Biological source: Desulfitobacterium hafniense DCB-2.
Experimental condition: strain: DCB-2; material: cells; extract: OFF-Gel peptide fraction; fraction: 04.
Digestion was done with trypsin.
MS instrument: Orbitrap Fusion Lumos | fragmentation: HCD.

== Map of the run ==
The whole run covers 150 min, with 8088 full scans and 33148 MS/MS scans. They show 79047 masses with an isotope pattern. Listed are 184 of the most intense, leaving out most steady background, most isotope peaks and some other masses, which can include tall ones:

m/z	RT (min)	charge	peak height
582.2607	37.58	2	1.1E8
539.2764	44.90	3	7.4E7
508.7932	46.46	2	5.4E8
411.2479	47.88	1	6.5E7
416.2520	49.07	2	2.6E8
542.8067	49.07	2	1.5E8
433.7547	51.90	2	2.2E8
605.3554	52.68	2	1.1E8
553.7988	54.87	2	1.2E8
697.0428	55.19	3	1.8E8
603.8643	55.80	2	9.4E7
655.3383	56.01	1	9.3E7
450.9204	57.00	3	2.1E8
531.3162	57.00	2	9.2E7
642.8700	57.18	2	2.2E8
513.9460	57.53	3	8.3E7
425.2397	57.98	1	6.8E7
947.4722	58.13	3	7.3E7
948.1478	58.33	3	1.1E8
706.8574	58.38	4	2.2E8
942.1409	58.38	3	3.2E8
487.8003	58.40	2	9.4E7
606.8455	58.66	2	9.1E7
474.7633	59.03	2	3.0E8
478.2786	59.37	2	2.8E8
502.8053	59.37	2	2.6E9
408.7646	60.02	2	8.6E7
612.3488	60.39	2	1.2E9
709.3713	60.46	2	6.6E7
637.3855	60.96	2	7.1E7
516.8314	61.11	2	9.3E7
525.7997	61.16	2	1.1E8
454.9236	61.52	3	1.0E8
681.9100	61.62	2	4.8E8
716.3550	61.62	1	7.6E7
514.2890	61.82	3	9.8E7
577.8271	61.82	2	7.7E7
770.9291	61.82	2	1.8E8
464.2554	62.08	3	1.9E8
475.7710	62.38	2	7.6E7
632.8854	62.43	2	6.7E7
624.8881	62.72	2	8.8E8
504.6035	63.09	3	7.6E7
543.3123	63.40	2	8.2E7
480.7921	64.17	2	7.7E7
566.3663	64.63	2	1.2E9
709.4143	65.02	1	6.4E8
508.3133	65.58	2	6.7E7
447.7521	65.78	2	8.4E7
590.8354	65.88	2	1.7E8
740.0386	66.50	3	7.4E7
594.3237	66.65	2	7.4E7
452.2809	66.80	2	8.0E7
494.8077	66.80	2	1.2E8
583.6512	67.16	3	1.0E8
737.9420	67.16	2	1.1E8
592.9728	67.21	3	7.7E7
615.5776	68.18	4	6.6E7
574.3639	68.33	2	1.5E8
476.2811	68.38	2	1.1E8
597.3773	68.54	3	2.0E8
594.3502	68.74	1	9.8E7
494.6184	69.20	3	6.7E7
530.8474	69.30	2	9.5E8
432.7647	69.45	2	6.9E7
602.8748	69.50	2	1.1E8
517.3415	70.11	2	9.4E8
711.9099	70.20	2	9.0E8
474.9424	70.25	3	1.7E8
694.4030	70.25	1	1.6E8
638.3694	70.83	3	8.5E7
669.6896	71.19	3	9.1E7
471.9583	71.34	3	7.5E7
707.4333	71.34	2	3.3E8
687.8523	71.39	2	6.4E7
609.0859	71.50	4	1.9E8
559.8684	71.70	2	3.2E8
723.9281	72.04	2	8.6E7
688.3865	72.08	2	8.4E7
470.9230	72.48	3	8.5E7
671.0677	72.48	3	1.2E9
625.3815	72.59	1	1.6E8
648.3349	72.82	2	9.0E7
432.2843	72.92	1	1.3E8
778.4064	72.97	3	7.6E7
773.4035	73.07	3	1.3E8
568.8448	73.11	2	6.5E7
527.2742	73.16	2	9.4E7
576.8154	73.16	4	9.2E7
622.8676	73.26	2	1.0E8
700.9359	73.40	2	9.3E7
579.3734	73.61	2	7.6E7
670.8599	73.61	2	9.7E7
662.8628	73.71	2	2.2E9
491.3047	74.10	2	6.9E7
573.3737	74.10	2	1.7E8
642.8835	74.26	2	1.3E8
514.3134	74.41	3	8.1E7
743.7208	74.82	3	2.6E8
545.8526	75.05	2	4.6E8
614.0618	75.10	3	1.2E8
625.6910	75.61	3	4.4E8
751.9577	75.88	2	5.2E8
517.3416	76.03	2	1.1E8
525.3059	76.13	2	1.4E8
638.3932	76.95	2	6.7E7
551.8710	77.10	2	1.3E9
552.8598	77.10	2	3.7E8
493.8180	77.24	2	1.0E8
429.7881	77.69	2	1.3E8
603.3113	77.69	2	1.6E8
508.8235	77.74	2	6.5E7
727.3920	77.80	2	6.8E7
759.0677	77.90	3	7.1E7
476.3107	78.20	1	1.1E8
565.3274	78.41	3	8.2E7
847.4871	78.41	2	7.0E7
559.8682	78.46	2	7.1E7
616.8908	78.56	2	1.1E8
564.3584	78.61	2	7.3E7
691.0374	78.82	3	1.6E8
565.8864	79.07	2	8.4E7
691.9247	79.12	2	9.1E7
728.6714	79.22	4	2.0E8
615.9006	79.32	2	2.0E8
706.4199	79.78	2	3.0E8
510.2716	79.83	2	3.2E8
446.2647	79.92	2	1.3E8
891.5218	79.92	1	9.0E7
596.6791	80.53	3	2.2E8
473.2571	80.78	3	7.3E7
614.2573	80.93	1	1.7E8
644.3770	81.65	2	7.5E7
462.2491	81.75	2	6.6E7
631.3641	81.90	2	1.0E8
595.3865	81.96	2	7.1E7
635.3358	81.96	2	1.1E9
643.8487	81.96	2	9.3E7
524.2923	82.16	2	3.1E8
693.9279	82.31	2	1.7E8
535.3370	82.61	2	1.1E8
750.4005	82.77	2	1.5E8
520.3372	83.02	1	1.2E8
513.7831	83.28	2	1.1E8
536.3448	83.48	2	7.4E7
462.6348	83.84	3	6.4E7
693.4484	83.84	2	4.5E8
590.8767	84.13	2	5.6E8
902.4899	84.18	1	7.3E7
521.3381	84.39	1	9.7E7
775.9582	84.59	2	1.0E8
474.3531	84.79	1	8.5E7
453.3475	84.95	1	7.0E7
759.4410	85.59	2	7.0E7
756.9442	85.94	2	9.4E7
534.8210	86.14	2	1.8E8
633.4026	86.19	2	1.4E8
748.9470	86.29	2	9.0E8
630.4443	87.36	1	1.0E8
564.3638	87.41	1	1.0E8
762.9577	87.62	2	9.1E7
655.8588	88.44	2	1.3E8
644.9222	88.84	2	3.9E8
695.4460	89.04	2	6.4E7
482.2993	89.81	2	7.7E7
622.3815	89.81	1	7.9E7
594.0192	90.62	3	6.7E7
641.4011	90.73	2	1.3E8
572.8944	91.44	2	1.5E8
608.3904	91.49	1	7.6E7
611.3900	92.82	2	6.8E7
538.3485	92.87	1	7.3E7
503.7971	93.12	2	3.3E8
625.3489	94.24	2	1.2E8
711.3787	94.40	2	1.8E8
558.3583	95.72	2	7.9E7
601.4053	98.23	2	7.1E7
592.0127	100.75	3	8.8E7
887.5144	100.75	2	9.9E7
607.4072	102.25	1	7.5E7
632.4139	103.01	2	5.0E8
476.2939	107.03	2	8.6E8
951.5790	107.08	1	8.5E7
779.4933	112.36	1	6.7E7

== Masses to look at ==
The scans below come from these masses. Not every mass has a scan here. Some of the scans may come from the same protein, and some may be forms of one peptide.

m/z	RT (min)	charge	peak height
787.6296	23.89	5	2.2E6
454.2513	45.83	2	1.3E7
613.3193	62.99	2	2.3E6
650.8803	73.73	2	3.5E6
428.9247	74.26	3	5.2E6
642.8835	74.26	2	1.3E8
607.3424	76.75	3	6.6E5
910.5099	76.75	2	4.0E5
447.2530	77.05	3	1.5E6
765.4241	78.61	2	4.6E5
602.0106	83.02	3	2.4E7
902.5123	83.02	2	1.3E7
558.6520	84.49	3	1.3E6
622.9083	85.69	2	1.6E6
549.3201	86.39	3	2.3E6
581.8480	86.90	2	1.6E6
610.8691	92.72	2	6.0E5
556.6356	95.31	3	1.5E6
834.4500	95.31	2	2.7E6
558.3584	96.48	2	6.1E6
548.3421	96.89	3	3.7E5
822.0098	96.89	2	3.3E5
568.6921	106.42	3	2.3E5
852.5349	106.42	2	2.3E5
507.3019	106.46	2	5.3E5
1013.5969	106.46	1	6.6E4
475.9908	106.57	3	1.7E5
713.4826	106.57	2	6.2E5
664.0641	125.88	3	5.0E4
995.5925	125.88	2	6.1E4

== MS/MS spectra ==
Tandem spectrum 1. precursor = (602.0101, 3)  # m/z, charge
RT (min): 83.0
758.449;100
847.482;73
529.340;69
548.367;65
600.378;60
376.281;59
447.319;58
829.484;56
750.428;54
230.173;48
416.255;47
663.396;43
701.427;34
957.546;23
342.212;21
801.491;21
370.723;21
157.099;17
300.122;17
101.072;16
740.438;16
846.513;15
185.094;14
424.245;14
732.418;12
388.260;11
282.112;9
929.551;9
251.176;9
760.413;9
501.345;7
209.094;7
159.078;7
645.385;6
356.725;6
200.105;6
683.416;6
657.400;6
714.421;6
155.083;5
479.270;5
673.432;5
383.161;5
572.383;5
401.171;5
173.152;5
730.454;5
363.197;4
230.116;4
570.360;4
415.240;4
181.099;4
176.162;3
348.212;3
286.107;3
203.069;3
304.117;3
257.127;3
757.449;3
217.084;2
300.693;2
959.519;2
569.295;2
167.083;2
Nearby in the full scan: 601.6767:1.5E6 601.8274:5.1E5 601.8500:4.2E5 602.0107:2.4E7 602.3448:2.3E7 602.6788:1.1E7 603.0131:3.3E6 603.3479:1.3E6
Labelled peaks:
  376.281 y1
  447.319 y2
  548.367 y3
  663.396 y4
  750.428 y5
  847.482 y6
  424.245 y6²⁺
  416.255 b1
  529.340 b2
  600.378 b3
  701.427 b4
  758.449 b5
  829.484 b6
  957.546 b7
  645.385 y4-H2O
  732.418 y5-H2O
  415.240 y6-H2O²⁺
  479.270 y7-H2O²⁺
  683.416 b4-H2O
  740.438 b5-H2O
  388.260 a1
  501.345 a2
  572.383 a3
  673.432 a4
  730.454 a5
  801.491 a6
  929.551 a7
  157.099 internal-PS-CO
  159.078 internal-TG
  167.083 internal-PS-H2O
  185.094 internal-PS
  200.105 internal-AQ
  203.069 internal-SD
  217.084 internal-DT
  230.116 internal-ATG
  257.127 internal-GAQ
  282.112 internal-PSD-H2O
  286.107 internal-SDT-H2O
  300.122 internal-PSD
  304.117 internal-SDT
  401.171 internal-PSDT
  101.072 immonium Q
  230.173 cleaved tag
Sequence: [TMT6plex]-WLATGAQPSDTAK[TMT6plex], high, 99%

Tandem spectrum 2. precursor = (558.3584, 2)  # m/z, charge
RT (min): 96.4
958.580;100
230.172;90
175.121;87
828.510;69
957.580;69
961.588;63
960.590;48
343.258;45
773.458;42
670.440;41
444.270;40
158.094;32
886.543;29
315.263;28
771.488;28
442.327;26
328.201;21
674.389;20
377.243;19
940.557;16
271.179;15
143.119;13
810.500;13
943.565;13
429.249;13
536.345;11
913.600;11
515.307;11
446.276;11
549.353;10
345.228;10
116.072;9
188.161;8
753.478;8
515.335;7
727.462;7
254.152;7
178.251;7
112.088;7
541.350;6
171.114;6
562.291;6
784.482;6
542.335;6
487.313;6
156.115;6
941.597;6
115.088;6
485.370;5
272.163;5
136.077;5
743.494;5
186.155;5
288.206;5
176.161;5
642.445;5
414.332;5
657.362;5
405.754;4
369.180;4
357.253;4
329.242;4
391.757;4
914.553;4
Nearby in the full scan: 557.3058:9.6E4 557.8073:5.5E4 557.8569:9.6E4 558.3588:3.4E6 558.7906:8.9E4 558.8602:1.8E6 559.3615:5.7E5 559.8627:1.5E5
Labelled peaks:
  175.121 y1
  288.206 y2
  345.228 y3
  446.276 y4
  674.389 y6
  773.458 y7
  343.258 b1
  442.327 b2
  670.440 b4
  771.488 b5
  828.510 b6
  941.597 b7
  158.094 y1-NH3
  271.179 y2-NH3
  328.201 y3-NH3
  429.249 y4-NH3
  541.350 y5-H2O
  542.335 y5-NH3
  657.362 y6-NH3
  753.478 b5-H2O
  810.500 b6-H2O
  315.263 a1
  414.332 a2
  642.445 a4
  743.494 a5
  913.600 a7
  549.353 p-H2O²⁺
  143.119 internal-GL-CO
  171.114 internal-GL
  254.152 internal-LTG-H2O
  272.163 internal-LTG
  112.088 immonium R-NH3
  230.172 cleaved tag
Sequence: [TMT6plex]-LVDLTGLR, high, 99%

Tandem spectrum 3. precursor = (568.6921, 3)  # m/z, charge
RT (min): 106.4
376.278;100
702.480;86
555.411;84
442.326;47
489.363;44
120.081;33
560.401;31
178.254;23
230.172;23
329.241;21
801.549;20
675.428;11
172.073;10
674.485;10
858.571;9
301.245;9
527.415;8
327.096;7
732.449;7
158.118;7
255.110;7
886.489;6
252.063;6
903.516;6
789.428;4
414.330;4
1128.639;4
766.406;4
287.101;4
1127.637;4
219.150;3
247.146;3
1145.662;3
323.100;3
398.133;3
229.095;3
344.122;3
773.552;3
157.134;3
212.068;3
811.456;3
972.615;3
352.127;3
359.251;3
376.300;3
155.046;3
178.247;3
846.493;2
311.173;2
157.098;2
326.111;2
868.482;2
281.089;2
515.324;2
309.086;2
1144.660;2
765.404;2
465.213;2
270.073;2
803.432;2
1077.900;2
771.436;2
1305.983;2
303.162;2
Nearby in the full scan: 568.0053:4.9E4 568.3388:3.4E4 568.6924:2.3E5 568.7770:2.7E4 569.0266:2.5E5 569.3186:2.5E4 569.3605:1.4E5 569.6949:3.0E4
Labelled peaks:
  376.278 y1
  489.363 y2
  560.401 y3
  675.428 y4
  732.449 y5
  846.493 y6
  903.516 y7
  329.241 b1
  442.326 b2
  555.411 b3
  702.480 b4
  801.549 b5
  858.571 b6
  972.615 b7
  1144.660 b9
  359.251 y1-NH3
  886.489 y7-NH3
  1127.637 b9-NH3
  301.245 a1
  414.330 a2
  527.415 a3
  674.485 a4
  773.552 a5
  157.098 internal-VG
  172.073 internal-GN
  219.150 internal-FV-CO
  229.095 internal-GNG
  247.146 internal-FV
  287.101 internal-NGD
  344.122 internal-GNGD
  120.081 immonium F
  230.172 cleaved tag
  1128.639 b9-NH3 isotope
Sequence: [TMT6plex]-VIIFVGNGDAIK[TMT6plex], high, 99%

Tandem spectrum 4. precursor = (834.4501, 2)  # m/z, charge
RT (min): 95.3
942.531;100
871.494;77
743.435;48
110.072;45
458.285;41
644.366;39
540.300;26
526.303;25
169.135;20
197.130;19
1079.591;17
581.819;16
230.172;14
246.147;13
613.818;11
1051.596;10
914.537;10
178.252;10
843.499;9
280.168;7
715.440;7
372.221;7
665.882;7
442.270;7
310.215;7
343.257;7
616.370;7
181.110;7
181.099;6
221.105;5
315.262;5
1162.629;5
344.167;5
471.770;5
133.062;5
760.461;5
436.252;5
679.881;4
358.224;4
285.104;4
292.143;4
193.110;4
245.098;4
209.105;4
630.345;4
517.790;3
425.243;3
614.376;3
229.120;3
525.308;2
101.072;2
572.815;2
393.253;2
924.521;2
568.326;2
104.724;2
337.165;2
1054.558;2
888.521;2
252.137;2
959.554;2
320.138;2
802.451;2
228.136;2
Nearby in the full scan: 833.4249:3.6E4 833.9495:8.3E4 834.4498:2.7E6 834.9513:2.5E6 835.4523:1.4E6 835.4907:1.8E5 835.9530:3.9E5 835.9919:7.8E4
Labelled peaks:
  133.062 y1
  246.147 y2
  442.270 y4
  343.257 b1
  458.285 b2
  644.366 b3
  743.435 b4
  871.494 b5
  942.531 b6
  1079.591 b7
  540.300 b7²⁺
  613.818 b8²⁺
  228.136 y2-H2O
  229.120 y2-NH3
  425.243 y4-NH3
  525.308 y5-CH4SO
  924.521 b6-H2O
  1162.629 b8-CH4SO
  315.262 a1
  616.370 a3
  715.440 a4
  843.499 a5
  914.537 a6
  1051.596 a7
  802.451 p-CH4SO²⁺
  169.135 internal-PV-CO
  181.110 internal-AH-CO
  197.130 internal-PV
  209.105 internal-AH
  245.098 internal-M[Oxidation]P
  285.104 internal-HM[Oxidation]
  310.215 internal-PVL
  337.165 internal-QAH
  344.167 internal-M[Oxidation]PV
  101.072 immonium Q
  110.072 immonium H
  230.172 cleaved tag
Sequence: [TMT6plex]-IDWVQAHM[Oxidation]PVLN, high, 99%

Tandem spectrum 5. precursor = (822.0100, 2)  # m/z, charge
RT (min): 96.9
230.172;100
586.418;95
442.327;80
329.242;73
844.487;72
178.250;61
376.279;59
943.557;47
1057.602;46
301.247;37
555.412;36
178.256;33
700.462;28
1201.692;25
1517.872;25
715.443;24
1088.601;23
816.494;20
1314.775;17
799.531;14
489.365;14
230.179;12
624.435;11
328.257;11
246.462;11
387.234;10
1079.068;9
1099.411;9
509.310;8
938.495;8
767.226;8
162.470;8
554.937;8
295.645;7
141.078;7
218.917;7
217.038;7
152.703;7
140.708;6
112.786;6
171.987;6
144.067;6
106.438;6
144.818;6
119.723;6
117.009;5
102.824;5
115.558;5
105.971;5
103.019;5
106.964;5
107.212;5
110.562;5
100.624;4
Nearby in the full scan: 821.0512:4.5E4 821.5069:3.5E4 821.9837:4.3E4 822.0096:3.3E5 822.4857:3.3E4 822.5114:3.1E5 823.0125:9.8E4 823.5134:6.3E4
Labelled peaks:
  376.279 y1
  489.365 y2
  586.418 y3
  700.462 y4
  799.531 y5
  1088.601 y7
  1201.692 y8
  1314.775 y9
  329.242 b1
  442.327 b2
  555.412 b3
  715.443 b4
  844.487 b5
  943.557 b6
  1057.602 b7
  301.247 a1
  816.494 a5
  230.172 cleaved tag
Sequence: [TMT6plex]-VIIC[Carbamidomethyl]EVNPIK[TMT6plex], high, 99%

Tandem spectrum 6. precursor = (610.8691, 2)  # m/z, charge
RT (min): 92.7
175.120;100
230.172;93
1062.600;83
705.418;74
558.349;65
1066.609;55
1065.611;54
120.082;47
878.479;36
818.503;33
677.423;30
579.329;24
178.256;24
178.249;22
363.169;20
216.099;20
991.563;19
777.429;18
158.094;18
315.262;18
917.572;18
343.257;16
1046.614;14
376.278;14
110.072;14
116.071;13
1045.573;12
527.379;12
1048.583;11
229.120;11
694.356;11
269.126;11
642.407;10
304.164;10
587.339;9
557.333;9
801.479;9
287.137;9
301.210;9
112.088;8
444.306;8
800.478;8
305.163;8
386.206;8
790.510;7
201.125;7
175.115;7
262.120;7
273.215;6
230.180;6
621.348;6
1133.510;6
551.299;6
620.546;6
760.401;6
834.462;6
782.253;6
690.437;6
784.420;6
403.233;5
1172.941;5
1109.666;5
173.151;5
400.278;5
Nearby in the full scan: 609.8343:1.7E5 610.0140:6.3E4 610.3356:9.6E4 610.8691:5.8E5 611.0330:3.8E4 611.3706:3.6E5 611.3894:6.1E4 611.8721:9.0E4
Labelled peaks:
  175.120 y1
  304.164 y2
  403.233 y3
  777.429 y6
  878.479 y7
  343.257 b1
  444.306 b2
  558.349 b3
  705.418 b4
  818.503 b5
  917.572 b6
  1046.614 b7
  158.094 y1-NH3
  287.137 y2-NH3
  386.206 y3-NH3
  760.401 y6-NH3
  801.479 b5-NH3
  315.262 a1
  677.423 a4
  790.510 a5
  201.125 internal-VE-CO
  216.099 internal-TN
  229.120 internal-VE
  262.120 internal-NF
  363.169 internal-TNF
  112.088 immonium R-NH3
  120.082 immonium F
  230.172 cleaved tag
Sequence: [TMT6plex]-LTNFIVER, high, 99%

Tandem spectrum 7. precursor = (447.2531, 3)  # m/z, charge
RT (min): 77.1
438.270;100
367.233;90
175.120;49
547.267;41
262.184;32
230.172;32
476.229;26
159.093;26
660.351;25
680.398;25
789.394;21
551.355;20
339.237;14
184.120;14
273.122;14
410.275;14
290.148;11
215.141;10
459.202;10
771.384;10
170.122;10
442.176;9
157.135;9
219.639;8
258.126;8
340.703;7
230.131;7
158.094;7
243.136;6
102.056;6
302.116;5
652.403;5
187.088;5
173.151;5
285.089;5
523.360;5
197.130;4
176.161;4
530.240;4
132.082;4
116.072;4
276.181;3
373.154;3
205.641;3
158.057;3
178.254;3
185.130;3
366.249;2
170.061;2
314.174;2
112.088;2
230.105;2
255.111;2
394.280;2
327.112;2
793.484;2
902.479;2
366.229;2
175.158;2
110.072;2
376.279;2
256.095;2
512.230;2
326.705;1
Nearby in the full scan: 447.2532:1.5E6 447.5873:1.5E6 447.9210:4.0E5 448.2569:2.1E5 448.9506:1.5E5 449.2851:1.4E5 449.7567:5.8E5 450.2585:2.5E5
Labelled peaks:
  175.120 y1
  290.148 y2
  476.229 y3
  547.267 y4
  660.351 y5
  789.394 y6
  902.479 y7
  367.233 b1
  184.120 b1²⁺
  438.270 b2
  219.639 b2²⁺
  551.355 b3
  276.181 b3²⁺
  680.398 b4
  340.703 b4²⁺
  793.484 b5
  158.094 y1-NH3
  273.122 y2-NH3
  459.202 y3-NH3
  230.105 y3-NH3²⁺
  530.240 y4-NH3
  771.384 y6-H2O
  339.237 a1
  410.275 a2
  523.360 a3
  652.403 a4
  157.135 internal-AI-CO
  185.130 internal-AI
  215.141 internal-IE-CO
  230.131 internal-AW-CO
  243.136 internal-IE
  258.126 internal-AW
  302.116 internal-WD
  314.174 internal-AIE
  373.154 internal-AWD
  102.056 immonium E
  110.072 immonium H
  112.088 immonium R-NH3
  159.093 immonium W
  230.172 cleaved tag
Sequence: [TMT6plex]-HAIELAWDR, high, 99%

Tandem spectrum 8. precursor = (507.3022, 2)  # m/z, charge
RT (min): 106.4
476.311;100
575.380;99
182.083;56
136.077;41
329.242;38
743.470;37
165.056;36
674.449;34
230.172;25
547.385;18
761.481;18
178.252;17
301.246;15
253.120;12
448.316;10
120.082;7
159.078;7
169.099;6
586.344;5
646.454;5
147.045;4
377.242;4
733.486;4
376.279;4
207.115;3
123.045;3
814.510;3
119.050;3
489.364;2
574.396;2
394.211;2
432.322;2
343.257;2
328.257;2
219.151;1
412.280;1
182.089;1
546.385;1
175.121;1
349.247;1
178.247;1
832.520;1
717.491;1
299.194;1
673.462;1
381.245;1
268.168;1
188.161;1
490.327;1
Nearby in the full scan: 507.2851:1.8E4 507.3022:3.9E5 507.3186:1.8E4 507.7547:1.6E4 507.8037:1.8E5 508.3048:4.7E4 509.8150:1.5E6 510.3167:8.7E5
Labelled peaks:
  182.083 y1
  253.120 y2
  329.242 b1
  476.311 b2
  575.380 b3
  674.449 b4
  761.481 b5
  832.520 b6
  743.470 b5-H2O
  814.510 b6-H2O
  301.246 a1
  448.316 a2
  547.385 a3
  646.454 a4
  733.486 a5
  159.078 internal-SA
  120.082 immonium F
  136.077 immonium Y
  230.172 cleaved tag
Sequence: [TMT6plex]-VFVVSAY, high, 99%

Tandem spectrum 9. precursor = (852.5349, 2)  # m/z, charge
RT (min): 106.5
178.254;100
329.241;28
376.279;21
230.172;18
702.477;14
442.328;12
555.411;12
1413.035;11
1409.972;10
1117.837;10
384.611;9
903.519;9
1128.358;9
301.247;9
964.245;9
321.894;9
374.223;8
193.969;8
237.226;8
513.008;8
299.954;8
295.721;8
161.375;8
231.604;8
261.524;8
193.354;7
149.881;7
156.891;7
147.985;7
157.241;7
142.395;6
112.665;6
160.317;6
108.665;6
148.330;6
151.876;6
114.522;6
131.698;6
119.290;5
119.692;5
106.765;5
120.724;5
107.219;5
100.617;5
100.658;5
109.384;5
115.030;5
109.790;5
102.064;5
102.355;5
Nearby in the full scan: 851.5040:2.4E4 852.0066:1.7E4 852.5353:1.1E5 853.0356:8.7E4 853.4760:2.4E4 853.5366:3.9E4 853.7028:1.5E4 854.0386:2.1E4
Same neutral mass as scan 3, in a different charge state and at about the same time. Shared peaks include that scan's b1, b2, b3, b4, y1 and y7.
Labelled peaks:
  376.279 y1
  903.519 y7
  329.241 b1
  442.328 b2
  555.411 b3
  702.477 b4
  301.247 a1
  230.172 cleaved tag
Sequence: [TMT6plex]-VIIFVGNGDAIK[TMT6plex], high, 99%

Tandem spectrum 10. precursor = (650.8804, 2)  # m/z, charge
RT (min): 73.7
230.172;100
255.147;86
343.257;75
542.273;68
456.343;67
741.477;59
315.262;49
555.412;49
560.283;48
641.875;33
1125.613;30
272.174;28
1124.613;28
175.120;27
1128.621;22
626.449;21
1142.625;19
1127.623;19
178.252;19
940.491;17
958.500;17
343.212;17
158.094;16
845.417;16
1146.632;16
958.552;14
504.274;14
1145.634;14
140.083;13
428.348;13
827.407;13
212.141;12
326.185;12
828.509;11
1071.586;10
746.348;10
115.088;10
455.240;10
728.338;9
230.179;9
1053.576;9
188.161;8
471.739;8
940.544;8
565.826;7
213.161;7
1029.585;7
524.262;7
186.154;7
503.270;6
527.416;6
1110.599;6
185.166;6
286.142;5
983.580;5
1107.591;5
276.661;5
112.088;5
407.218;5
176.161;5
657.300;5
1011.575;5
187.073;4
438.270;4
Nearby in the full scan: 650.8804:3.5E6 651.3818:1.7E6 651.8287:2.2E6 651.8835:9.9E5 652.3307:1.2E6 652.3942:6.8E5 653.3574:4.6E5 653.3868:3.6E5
Labelled peaks: none
Sequence: not identified

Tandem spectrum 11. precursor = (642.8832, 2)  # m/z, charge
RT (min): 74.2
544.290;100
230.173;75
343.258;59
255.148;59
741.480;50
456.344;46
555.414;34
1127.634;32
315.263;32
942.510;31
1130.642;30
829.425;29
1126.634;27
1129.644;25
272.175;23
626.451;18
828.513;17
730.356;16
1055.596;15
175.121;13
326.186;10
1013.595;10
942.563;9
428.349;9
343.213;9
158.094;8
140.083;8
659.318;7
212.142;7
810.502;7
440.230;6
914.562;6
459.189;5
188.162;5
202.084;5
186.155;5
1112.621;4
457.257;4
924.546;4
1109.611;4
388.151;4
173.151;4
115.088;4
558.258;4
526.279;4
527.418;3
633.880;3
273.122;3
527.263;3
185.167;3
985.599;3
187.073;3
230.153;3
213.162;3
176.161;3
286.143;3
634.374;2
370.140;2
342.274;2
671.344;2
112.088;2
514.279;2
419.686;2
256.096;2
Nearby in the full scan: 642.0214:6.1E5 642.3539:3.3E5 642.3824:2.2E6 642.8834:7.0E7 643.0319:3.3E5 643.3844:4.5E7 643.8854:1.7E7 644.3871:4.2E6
Labelled peaks:
  175.121 y1
  272.175 y2
  343.213 y3
  457.257 y4
  544.290 y5
  659.318 y6
  730.356 y7
  829.425 y8
  942.510 y9
  343.258 b1
  456.344 b2
  555.414 b3
  626.451 b4
  741.480 b5
  828.513 b6
  942.563 b7
  1013.595 b8
  158.094 y1-NH3
  255.148 y2-NH3
  326.186 y3-NH3
  440.230 y4-NH3
  526.279 y5-H2O
  527.263 y5-NH3
  810.502 b6-H2O
  924.546 b7-H2O
  315.263 a1
  428.349 a2
  527.418 a3
  914.562 a7
  985.599 a8
  633.880 p-H2O²⁺
  634.374 p-NH3²⁺
  185.167 internal-IV-CO
  187.073 internal-AD
  202.084 internal-SN
  213.162 internal-IV
  273.122 internal-SNA
  286.143 internal-VAD
  388.151 internal-ADSN
  112.088 immonium R-NH3
  230.173 cleaved tag
Sequence: [TMT6plex]-LIVADSNAPR, high, 99%

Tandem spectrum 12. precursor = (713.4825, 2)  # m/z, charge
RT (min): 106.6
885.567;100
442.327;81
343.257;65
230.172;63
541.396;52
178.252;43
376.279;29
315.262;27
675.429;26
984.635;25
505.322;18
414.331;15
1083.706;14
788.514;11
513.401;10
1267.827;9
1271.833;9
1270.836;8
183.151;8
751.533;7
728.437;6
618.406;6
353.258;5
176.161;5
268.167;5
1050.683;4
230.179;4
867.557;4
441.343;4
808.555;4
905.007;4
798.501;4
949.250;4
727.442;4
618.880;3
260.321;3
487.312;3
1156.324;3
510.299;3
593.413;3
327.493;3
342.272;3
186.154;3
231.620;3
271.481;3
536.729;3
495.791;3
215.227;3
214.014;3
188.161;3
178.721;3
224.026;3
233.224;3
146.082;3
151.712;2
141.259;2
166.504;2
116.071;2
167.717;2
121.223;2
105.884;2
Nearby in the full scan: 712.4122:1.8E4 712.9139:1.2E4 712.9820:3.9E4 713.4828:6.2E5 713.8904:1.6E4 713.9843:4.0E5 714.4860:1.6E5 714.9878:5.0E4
Labelled peaks:
  376.279 y1
  505.322 y2
  618.406 y3
  675.429 y4
  788.514 y5
  885.567 y6
  984.635 y7
  1083.706 y8
  343.257 b1
  442.327 b2
  541.396 b3
  751.533 b5
  808.555 b6
  1050.683 b8
  487.312 y2-H2O
  867.557 y6-H2O
  315.262 a1
  414.331 a2
  513.401 a3
  268.167 internal-PIG
  510.299 internal-PIGLE
  230.172 cleaved tag
Sequence: [TMT6plex]-LVVPIGLEK[TMT6plex], high, 99%

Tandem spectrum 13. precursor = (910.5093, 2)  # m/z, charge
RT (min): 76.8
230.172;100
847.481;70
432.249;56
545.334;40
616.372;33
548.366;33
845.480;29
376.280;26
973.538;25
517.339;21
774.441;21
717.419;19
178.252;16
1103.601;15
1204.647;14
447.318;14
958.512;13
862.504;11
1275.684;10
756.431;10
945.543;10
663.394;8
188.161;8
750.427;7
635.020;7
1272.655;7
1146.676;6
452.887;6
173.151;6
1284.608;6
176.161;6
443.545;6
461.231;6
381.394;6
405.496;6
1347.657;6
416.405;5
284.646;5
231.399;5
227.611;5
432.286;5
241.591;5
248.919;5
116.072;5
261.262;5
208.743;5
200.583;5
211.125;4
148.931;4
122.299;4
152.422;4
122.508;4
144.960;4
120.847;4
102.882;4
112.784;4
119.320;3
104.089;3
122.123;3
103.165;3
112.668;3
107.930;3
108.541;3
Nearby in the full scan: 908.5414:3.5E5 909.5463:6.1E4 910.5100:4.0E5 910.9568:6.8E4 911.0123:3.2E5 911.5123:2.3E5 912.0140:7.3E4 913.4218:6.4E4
Relative to scan 1, this peptide measures about 16.00 Da heavier. The peaks in common include scan 1's y1, y2, y3, y4, y5 and y6. Shifted by that mass: that scan's b1 to 432.249, b2 to 545.334, b3 to 616.372, b4 to 717.419, b5 to 774.441.
Labelled peaks:
  376.280 y1
  447.318 y2
  548.366 y3
  663.394 y4
  750.427 y5
  847.481 y6
  1103.601 y9
  1204.647 y10
  1275.684 y11
  432.249 b1
  545.334 b2
  616.372 b3
  717.419 b4
  774.441 b5
  845.480 b6
  973.538 b7
  1272.655 b10
  958.512 y7-NH3
  756.431 b5-H2O
  517.339 a2
  945.543 a7
  230.172 cleaved tag
Sequence: [TMT6plex]-W[Oxidation]LATGAQPSDTAK[TMT6plex], fairly high, 90%

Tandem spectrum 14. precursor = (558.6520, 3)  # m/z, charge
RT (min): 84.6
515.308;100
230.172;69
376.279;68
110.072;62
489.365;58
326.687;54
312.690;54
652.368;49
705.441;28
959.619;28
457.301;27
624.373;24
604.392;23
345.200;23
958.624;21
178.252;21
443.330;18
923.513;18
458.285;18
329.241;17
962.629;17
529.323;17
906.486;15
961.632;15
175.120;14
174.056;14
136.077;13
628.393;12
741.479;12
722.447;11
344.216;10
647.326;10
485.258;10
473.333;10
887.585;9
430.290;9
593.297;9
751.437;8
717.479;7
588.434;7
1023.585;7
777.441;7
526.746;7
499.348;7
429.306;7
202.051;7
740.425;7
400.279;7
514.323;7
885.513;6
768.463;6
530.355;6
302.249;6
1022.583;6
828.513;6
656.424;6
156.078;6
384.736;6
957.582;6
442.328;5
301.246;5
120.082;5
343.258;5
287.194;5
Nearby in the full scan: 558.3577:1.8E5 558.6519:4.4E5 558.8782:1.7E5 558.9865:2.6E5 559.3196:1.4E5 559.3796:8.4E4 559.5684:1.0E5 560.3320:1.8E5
Labelled peaks:
  376.279 y1
  489.365 y2
  604.392 y3
  705.441 y4
  923.513 y5
  1022.583 y6
  345.200 b1
  458.285 b2
  515.308 b3
  652.368 b4
  326.687 b4²⁺
  751.437 b5
  485.258 b6²⁺
  593.297 b8²⁺
  344.216 y4-H2O²⁺
  906.486 y5-NH3
  430.290 a2
  624.373 a4
  110.072 immonium H
  230.172 cleaved tag
  1023.585 y6 isotope
Sequence: [TMT6plex]-DLGHVW[Dioxidation]TDIK[TMT6plex], fairly high, 90%

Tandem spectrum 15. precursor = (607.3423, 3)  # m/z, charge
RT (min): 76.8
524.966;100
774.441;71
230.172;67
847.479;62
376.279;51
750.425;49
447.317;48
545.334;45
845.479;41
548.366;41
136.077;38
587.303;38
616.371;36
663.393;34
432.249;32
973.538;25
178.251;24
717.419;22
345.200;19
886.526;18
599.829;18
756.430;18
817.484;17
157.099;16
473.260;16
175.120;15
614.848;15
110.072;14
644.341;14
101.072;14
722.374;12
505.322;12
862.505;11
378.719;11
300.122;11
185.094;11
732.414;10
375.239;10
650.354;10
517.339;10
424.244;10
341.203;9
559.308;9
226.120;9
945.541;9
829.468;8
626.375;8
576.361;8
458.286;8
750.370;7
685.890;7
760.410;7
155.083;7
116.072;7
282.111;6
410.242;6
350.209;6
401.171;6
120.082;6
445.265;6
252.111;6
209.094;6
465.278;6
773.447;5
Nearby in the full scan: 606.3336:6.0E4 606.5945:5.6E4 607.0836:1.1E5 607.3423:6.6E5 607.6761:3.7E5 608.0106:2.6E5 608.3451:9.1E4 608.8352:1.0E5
The same neutral mass as scan 13, in a different charge state and at about the same time. Shared peaks include scan 13's b6, b7, y1, y2, y3, y4, y5 and y6.
Labelled peaks:
  376.279 y1
  447.317 y2
  548.366 y3
  663.393 y4
  750.425 y5
  847.479 y6
  424.244 y6²⁺
  432.249 b1
  545.334 b2
  616.371 b3
  717.419 b4
  774.441 b5
  845.479 b6
  973.538 b7
  732.414 y5-H2O
  829.468 y6-H2O
  685.890 y12-H2O²⁺
  756.430 b5-H2O
  517.339 a2
  817.484 a6
  945.541 a7
  157.099 internal-PS-CO
  185.094 internal-PS
  226.120 internal-QP
  282.111 internal-PSD-H2O
  300.122 internal-PSD
  401.171 internal-PSDT
  101.072 immonium Q
  230.172 cleaved tag
Sequence: [TMT6plex]-W[Oxidation]LATGAQPSDTAK[TMT6plex], fairly high, 90%

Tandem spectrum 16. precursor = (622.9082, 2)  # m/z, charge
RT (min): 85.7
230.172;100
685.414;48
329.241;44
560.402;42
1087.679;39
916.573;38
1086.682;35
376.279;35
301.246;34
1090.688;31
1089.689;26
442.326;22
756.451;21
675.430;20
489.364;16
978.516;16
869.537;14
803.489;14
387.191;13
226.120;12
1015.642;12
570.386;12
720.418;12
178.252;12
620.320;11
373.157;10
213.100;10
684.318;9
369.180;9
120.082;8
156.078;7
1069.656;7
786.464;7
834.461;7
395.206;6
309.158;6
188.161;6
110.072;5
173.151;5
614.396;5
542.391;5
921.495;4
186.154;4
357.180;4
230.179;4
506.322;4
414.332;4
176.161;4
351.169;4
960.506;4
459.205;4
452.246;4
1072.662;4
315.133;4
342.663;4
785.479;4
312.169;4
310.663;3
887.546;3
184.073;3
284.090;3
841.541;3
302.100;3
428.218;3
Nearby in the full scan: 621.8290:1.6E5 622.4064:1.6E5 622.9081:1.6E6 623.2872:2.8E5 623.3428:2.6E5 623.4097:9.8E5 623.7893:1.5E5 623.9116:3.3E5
Labelled peaks:
  376.279 y1
  489.364 y2
  560.402 y3
  675.430 y4
  803.489 y5
  916.573 y6
  329.241 b1
  442.326 b2
  570.386 b3
  685.414 b4
  756.451 b5
  869.537 b6
  785.479 y5-H2O
  786.464 y5-NH3
  301.246 a1
  414.332 a2
  542.391 a3
  841.541 a6
  614.396 p-NH3²⁺
  315.133 internal-QDA
  357.180 internal-LQD
  428.218 internal-LQDA
  230.172 cleaved tag
Sequence: [TMT6plex]-VLQDALK[TMT6plex], high, 99%

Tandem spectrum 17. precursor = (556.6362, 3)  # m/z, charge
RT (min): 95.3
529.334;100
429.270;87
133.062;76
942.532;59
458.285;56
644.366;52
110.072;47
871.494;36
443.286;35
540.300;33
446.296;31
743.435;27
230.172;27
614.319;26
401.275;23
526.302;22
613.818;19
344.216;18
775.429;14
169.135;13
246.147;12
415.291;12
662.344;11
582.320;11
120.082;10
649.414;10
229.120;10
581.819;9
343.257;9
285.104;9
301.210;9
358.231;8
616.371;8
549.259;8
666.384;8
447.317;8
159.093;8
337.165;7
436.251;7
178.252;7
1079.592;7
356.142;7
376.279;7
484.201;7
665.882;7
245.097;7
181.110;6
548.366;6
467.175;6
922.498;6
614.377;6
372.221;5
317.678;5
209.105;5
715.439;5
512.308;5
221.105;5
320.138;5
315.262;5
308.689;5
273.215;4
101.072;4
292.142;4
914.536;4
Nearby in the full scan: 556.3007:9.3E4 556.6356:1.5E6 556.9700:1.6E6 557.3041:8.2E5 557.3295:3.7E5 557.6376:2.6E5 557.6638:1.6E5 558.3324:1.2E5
Same neutral mass as scan 4, in a different charge state and at about the same time. Shared peaks include scan 4's b4, b5, b6, b7, b7²⁺, b8²⁺, y1 and y2.
Labelled peaks:
  133.062 y1
  246.147 y2
  343.257 b1
  458.285 b2
  644.366 b3
  743.435 b4
  871.494 b5
  942.532 b6
  1079.592 b7
  540.300 b7²⁺
  613.818 b8²⁺
  662.344 b9²⁺
  229.120 y2-NH3
  315.262 a1
  616.371 a3
  715.439 a4
  914.536 a6
  181.110 internal-AH-CO
  209.105 internal-AH
  245.097 internal-M[Oxidation]P
  285.104 internal-HM[Oxidation]
  337.165 internal-QAH
  356.142 internal-AHM[Oxidation]
  484.201 internal-QAHM[Oxidation]
  101.072 immonium Q
  110.072 immonium H
  159.093 immonium W
  230.172 cleaved tag
  614.319 b8²⁺ isotope
Sequence: [TMT6plex]-IDWVQAHM[Oxidation]PVLN, high, 99%

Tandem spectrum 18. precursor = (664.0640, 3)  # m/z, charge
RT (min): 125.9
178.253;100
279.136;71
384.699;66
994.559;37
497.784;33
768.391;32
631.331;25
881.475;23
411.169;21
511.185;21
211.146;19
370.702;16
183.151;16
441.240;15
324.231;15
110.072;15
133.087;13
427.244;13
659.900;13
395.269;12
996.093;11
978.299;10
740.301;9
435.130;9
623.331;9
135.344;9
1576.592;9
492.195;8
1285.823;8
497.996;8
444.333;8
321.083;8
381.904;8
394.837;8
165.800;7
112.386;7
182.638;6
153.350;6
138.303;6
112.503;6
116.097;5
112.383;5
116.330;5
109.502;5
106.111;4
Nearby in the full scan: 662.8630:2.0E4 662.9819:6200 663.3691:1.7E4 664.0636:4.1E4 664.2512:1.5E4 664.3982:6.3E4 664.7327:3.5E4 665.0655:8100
Labelled peaks:
  279.136 y2
  631.331 b4
  768.391 b5
  384.699 b5²⁺
  881.475 b6
  441.240 b6²⁺
  994.559 b7
  497.784 b7²⁺
  183.151 internal-IP-CO
  211.146 internal-IP
  324.231 internal-IIP
  395.269 internal-PILA
  110.072 immonium H
Sequence: [TMT6plex]-AESNHIIPILALPLPY, medium, 80%

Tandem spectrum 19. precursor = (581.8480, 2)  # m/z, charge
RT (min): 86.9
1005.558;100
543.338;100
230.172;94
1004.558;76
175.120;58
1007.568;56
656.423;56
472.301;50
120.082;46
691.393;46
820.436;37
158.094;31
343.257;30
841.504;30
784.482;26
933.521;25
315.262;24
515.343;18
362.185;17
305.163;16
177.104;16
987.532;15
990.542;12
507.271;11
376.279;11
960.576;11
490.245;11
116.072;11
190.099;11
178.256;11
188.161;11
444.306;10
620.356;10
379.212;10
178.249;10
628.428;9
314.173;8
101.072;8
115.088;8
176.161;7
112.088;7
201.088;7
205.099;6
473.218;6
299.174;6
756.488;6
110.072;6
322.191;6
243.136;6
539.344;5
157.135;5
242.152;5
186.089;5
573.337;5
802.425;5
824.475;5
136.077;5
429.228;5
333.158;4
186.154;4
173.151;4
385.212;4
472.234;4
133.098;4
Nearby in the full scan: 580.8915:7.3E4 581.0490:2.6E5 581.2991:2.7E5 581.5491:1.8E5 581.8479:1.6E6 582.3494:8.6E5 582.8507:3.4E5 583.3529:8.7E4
Labelled peaks:
  175.120 y1
  322.191 y2
  379.212 y3
  507.271 y4
  620.356 y5
  691.393 y6
  820.436 y7
  343.257 b1
  472.301 b2
  543.338 b3
  656.423 b4
  784.482 b5
  841.504 b6
  158.094 y1-NH3
  305.163 y2-NH3
  362.185 y3-NH3
  490.245 y4-NH3
  802.425 y7-H2O
  824.475 b6-NH3
  315.262 a1
  444.306 a2
  515.343 a3
  628.428 a4
  756.488 a5
  573.337 p-NH3²⁺
  177.104 internal-GF-CO
  186.089 internal-QG
  201.088 internal-EA
  205.099 internal-GF
  242.152 internal-IQ
  299.174 internal-IQG
  314.173 internal-EAI
  333.158 internal-QGF
  101.072 immonium Q
  112.088 immonium R-NH3
  120.082 immonium F
  230.172 cleaved tag
Sequence: [TMT6plex]-LEAIQGFR, high, 99%

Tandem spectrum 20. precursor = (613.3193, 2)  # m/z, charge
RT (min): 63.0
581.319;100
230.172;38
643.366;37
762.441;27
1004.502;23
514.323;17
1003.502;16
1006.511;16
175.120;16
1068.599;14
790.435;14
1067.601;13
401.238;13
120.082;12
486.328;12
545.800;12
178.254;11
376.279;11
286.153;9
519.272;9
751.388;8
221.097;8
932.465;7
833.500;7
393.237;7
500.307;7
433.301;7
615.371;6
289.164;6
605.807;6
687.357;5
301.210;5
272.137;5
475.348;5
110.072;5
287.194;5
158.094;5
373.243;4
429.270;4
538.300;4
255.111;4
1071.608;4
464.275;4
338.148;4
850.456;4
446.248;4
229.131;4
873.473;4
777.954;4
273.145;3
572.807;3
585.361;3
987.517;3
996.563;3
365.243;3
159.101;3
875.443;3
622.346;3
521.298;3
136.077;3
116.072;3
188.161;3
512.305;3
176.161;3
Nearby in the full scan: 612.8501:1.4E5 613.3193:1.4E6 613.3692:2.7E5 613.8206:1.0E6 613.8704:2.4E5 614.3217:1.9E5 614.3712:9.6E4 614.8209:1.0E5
Labelled peaks:
  175.120 y1
  289.164 y2
  287.194 b1
  401.238 b2
  514.323 b3
  643.366 b4
  790.435 b5
  158.094 y1-NH3
  272.137 y2-NH3
  519.272 y4-CH4SO
  875.443 y7-CH4SO
  873.473 b6-CH4SO
  987.517 b7-CH4SO
  373.243 a2
  486.328 a3
  615.371 a4
  762.441 a5
  581.319 p-CH4SO²⁺
  120.082 immonium F
  230.172 cleaved tag
Sequence: [TMT6plex]-GNIEFM[Oxidation]NR, high, 99%

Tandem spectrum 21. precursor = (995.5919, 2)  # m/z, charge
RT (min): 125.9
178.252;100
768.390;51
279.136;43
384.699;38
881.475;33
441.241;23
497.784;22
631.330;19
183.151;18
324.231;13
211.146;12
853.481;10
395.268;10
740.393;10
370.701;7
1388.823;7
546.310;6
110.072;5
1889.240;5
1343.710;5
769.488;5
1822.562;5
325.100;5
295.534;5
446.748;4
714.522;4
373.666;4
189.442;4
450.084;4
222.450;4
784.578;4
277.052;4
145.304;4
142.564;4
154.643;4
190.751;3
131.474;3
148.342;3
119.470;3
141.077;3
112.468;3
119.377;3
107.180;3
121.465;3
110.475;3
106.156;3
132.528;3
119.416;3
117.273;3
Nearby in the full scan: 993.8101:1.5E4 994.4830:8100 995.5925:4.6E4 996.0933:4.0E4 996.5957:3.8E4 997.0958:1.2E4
Labelled peaks:
  279.136 y2
  631.330 b4
  768.390 b5
  881.475 b6
  546.310 b8²⁺
  1388.823 b11
  740.393 a5
  853.481 a6
  324.231 internal-IIP
  395.268 internal-PILA
  110.072 immonium H
Sequence: [TMT6plex]-AESNHIIPILALPLPY, fairly high, 85%

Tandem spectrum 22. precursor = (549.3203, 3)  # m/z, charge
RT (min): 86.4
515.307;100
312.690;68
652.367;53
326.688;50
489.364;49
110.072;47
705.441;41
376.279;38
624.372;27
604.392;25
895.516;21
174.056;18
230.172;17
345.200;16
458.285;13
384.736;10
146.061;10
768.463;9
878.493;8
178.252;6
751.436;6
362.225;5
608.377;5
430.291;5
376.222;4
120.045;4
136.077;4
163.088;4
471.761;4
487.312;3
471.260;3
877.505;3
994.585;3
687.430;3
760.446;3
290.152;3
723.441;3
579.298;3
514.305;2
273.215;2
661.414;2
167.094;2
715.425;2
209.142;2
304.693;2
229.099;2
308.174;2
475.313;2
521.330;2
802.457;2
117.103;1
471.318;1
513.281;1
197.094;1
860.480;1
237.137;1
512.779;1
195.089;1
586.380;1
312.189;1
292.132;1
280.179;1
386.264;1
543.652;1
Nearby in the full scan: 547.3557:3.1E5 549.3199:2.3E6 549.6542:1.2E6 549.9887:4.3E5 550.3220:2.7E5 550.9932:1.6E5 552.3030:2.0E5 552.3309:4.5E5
Relative to scan 14, this peptide measures about 28.00 Da lighter. Recurring here: scan 14's b3, b4, b4²⁺, b5, y1, y2, y3 and y4. Shifted by that mass, divided by the ion's charge: scan 14's b6²⁺ to 471.260, b8²⁺ to 579.298, y5 to 895.516, y6 to 994.585.
Labelled peaks:
  376.279 y1
  489.364 y2
  604.392 y3
  705.441 y4
  895.516 y5
  994.585 y6
  345.200 b1
  458.285 b2
  515.307 b3
  652.367 b4
  326.688 b4²⁺
  751.436 b5
  376.222 b5²⁺
  471.260 b6²⁺
  579.298 b8²⁺
  586.380 y3-H2O
  687.430 y4-H2O
  877.505 y5-H2O
  878.493 y5-NH3
  512.779 b7-H2O²⁺
  430.291 a2
  487.312 a3
  624.372 a4
  723.441 a5
  167.094 internal-GH-CO
  195.089 internal-GH
  209.142 internal-HV-CO
  237.137 internal-HV
  290.152 internal-VW[Trp->Kynurenin]
  292.132 internal-W[Trp->Kynurenin]T
  308.174 internal-LGH
  110.072 immonium H
  230.172 cleaved tag
  471.761 b6²⁺ isotope
  513.281 b7-H2O²⁺ isotope
Sequence: [TMT6plex]-DLGHVW[Trp->Kynurenin]TDIK[TMT6plex], fairly high, 90%

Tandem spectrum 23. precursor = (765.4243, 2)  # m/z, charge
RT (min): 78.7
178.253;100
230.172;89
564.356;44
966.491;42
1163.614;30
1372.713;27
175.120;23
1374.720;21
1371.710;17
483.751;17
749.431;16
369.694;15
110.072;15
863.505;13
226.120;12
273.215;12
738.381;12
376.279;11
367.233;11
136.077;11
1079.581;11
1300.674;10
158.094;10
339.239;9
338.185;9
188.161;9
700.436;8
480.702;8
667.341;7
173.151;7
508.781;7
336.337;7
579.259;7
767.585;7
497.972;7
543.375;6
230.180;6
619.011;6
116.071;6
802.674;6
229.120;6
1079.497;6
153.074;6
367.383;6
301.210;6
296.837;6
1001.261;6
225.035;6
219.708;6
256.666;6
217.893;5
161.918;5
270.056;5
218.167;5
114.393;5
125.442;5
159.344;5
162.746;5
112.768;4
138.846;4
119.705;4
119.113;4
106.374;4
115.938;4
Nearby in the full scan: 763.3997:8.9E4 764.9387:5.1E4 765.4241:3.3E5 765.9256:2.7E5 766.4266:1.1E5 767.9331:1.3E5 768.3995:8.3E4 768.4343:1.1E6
Labelled peaks:
  175.120 y1
  338.185 y2
  564.356 y4
  863.505 y7
  1163.614 y10
  367.233 b1
  667.341 b4
  738.381 b5
  369.694 b5²⁺
  966.491 b7
  483.751 b7²⁺
  1079.581 b8
  158.094 y1-NH3
  339.239 a1
  110.072 immonium H
  136.077 immonium Y
  230.172 cleaved tag
Sequence: [TMT6plex]-HGNEALDLIYR, high, 99%

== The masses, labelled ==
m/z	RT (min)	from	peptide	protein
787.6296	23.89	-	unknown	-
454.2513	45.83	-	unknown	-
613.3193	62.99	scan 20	[TMT6plex]-GNIEFM[Oxidation]NR	Stage 0 sporulation protein A homolog (B8FQ38)
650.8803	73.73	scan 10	unknown	-
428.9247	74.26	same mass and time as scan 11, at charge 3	[TMT6plex]-LIVADSNAPR	rpsP
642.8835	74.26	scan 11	[TMT6plex]-LIVADSNAPR	rpsP
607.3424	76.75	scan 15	[TMT6plex]-W[Oxidation]LATGAQPSDTAK[TMT6plex]	rpsP
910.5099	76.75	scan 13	[TMT6plex]-W[Oxidation]LATGAQPSDTAK[TMT6plex]	rpsP
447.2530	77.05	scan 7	[TMT6plex]-HAIELAWDR	Stage 0 sporulation protein A homolog (B8FQ38)
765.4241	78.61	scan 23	[TMT6plex]-HGNEALDLIYR	Stage 0 sporulation protein A homolog (B8FQ38)
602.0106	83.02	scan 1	[TMT6plex]-WLATGAQPSDTAK[TMT6plex]	rpsP
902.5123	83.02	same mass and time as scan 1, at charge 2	[TMT6plex]-WLATGAQPSDTAK[TMT6plex]	rpsP
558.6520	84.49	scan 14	[TMT6plex]-DLGHVW[Dioxidation]TDIK[TMT6plex]	Uncharacterized protein (B8FY40)
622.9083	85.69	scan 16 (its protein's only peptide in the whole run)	[TMT6plex]-VLQDALK[TMT6plex]	HicB-like antitoxin of toxin-antitoxin system domain-containing protein (B8FNX8) (rests on one peptide)
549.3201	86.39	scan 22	[TMT6plex]-DLGHVW[Trp->Kynurenin]TDIK[TMT6plex]	Uncharacterized protein (B8FY40)
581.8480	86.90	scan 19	[TMT6plex]-LEAIQGFR	Pyrimidine-nucleoside phosphorylase (B8FPN3)
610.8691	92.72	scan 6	[TMT6plex]-LTNFIVER	Acyl-CoA dehydrogenase domain protein (B8FWN3)
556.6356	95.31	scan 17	[TMT6plex]-IDWVQAHM[Oxidation]PVLN	ahcY
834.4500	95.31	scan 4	[TMT6plex]-IDWVQAHM[Oxidation]PVLN	ahcY
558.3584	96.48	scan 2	[TMT6plex]-LVDLTGLR	aspartate kinase (B8G1K9)
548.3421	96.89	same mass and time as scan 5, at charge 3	[TMT6plex]-VIIC[Carbamidomethyl]EVNPIK[TMT6plex]	ahcY
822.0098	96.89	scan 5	[TMT6plex]-VIIC[Carbamidomethyl]EVNPIK[TMT6plex]	ahcY
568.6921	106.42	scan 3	[TMT6plex]-VIIFVGNGDAIK[TMT6plex]	Lipolytic protein G-D-S-L family (B8FVL4)
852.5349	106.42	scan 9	[TMT6plex]-VIIFVGNGDAIK[TMT6plex]	Lipolytic protein G-D-S-L family (B8FVL4)
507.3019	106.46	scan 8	[TMT6plex]-VFVVSAY	aspartate kinase (B8G1K9)
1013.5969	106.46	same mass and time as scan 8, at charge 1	[TMT6plex]-VFVVSAY	aspartate kinase (B8G1K9)
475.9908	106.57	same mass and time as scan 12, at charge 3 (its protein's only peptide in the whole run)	[TMT6plex]-LVVPIGLEK[TMT6plex]	Uncharacterized protein (B8FXC8) (rests on one peptide)
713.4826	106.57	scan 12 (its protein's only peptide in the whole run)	[TMT6plex]-LVVPIGLEK[TMT6plex]	Uncharacterized protein (B8FXC8) (rests on one peptide)
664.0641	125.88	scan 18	[TMT6plex]-AESNHIIPILALPLPY (uncertain)	Lipolytic protein G-D-S-L family (B8FVL4), if the peptide is right
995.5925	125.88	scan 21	[TMT6plex]-AESNHIIPILALPLPY	Lipolytic protein G-D-S-L family (B8FVL4)

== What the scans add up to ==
- Scans 1, 11, 13 and 15: 2 peptides of Small ribosomal subunit protein bS16 (rpsP, B8FRL6). These scans cover residues 20-29 and 59-71 of its 88 residues.
- Scans 2 and 8: 2 peptides of aspartate kinase (Dhaf_3243, B8G1K9). These scans cover residues 36-42 and 163-170 of its 460 residues.
- Scans 3, 9 and 21: 2 peptides of Lipolytic protein G-D-S-L family (Dhaf_4411, B8FVL4). These scans cover residues 116-127 and 145-160 of its 228 residues. Scan 18 may belong here too.
- Scans 4, 5 and 17: 2 peptides of Adenosylhomocysteinase (ahcY, B8G010). These scans cover residues 30-41 and 244-253 of its 428 residues.
- Scans 7, 20 and 23: 3 peptides of Stage 0 sporulation protein A homolog (Dhaf_3481, B8FQ38). These scans cover residues 38-48 and 224-240 of its 272 residues.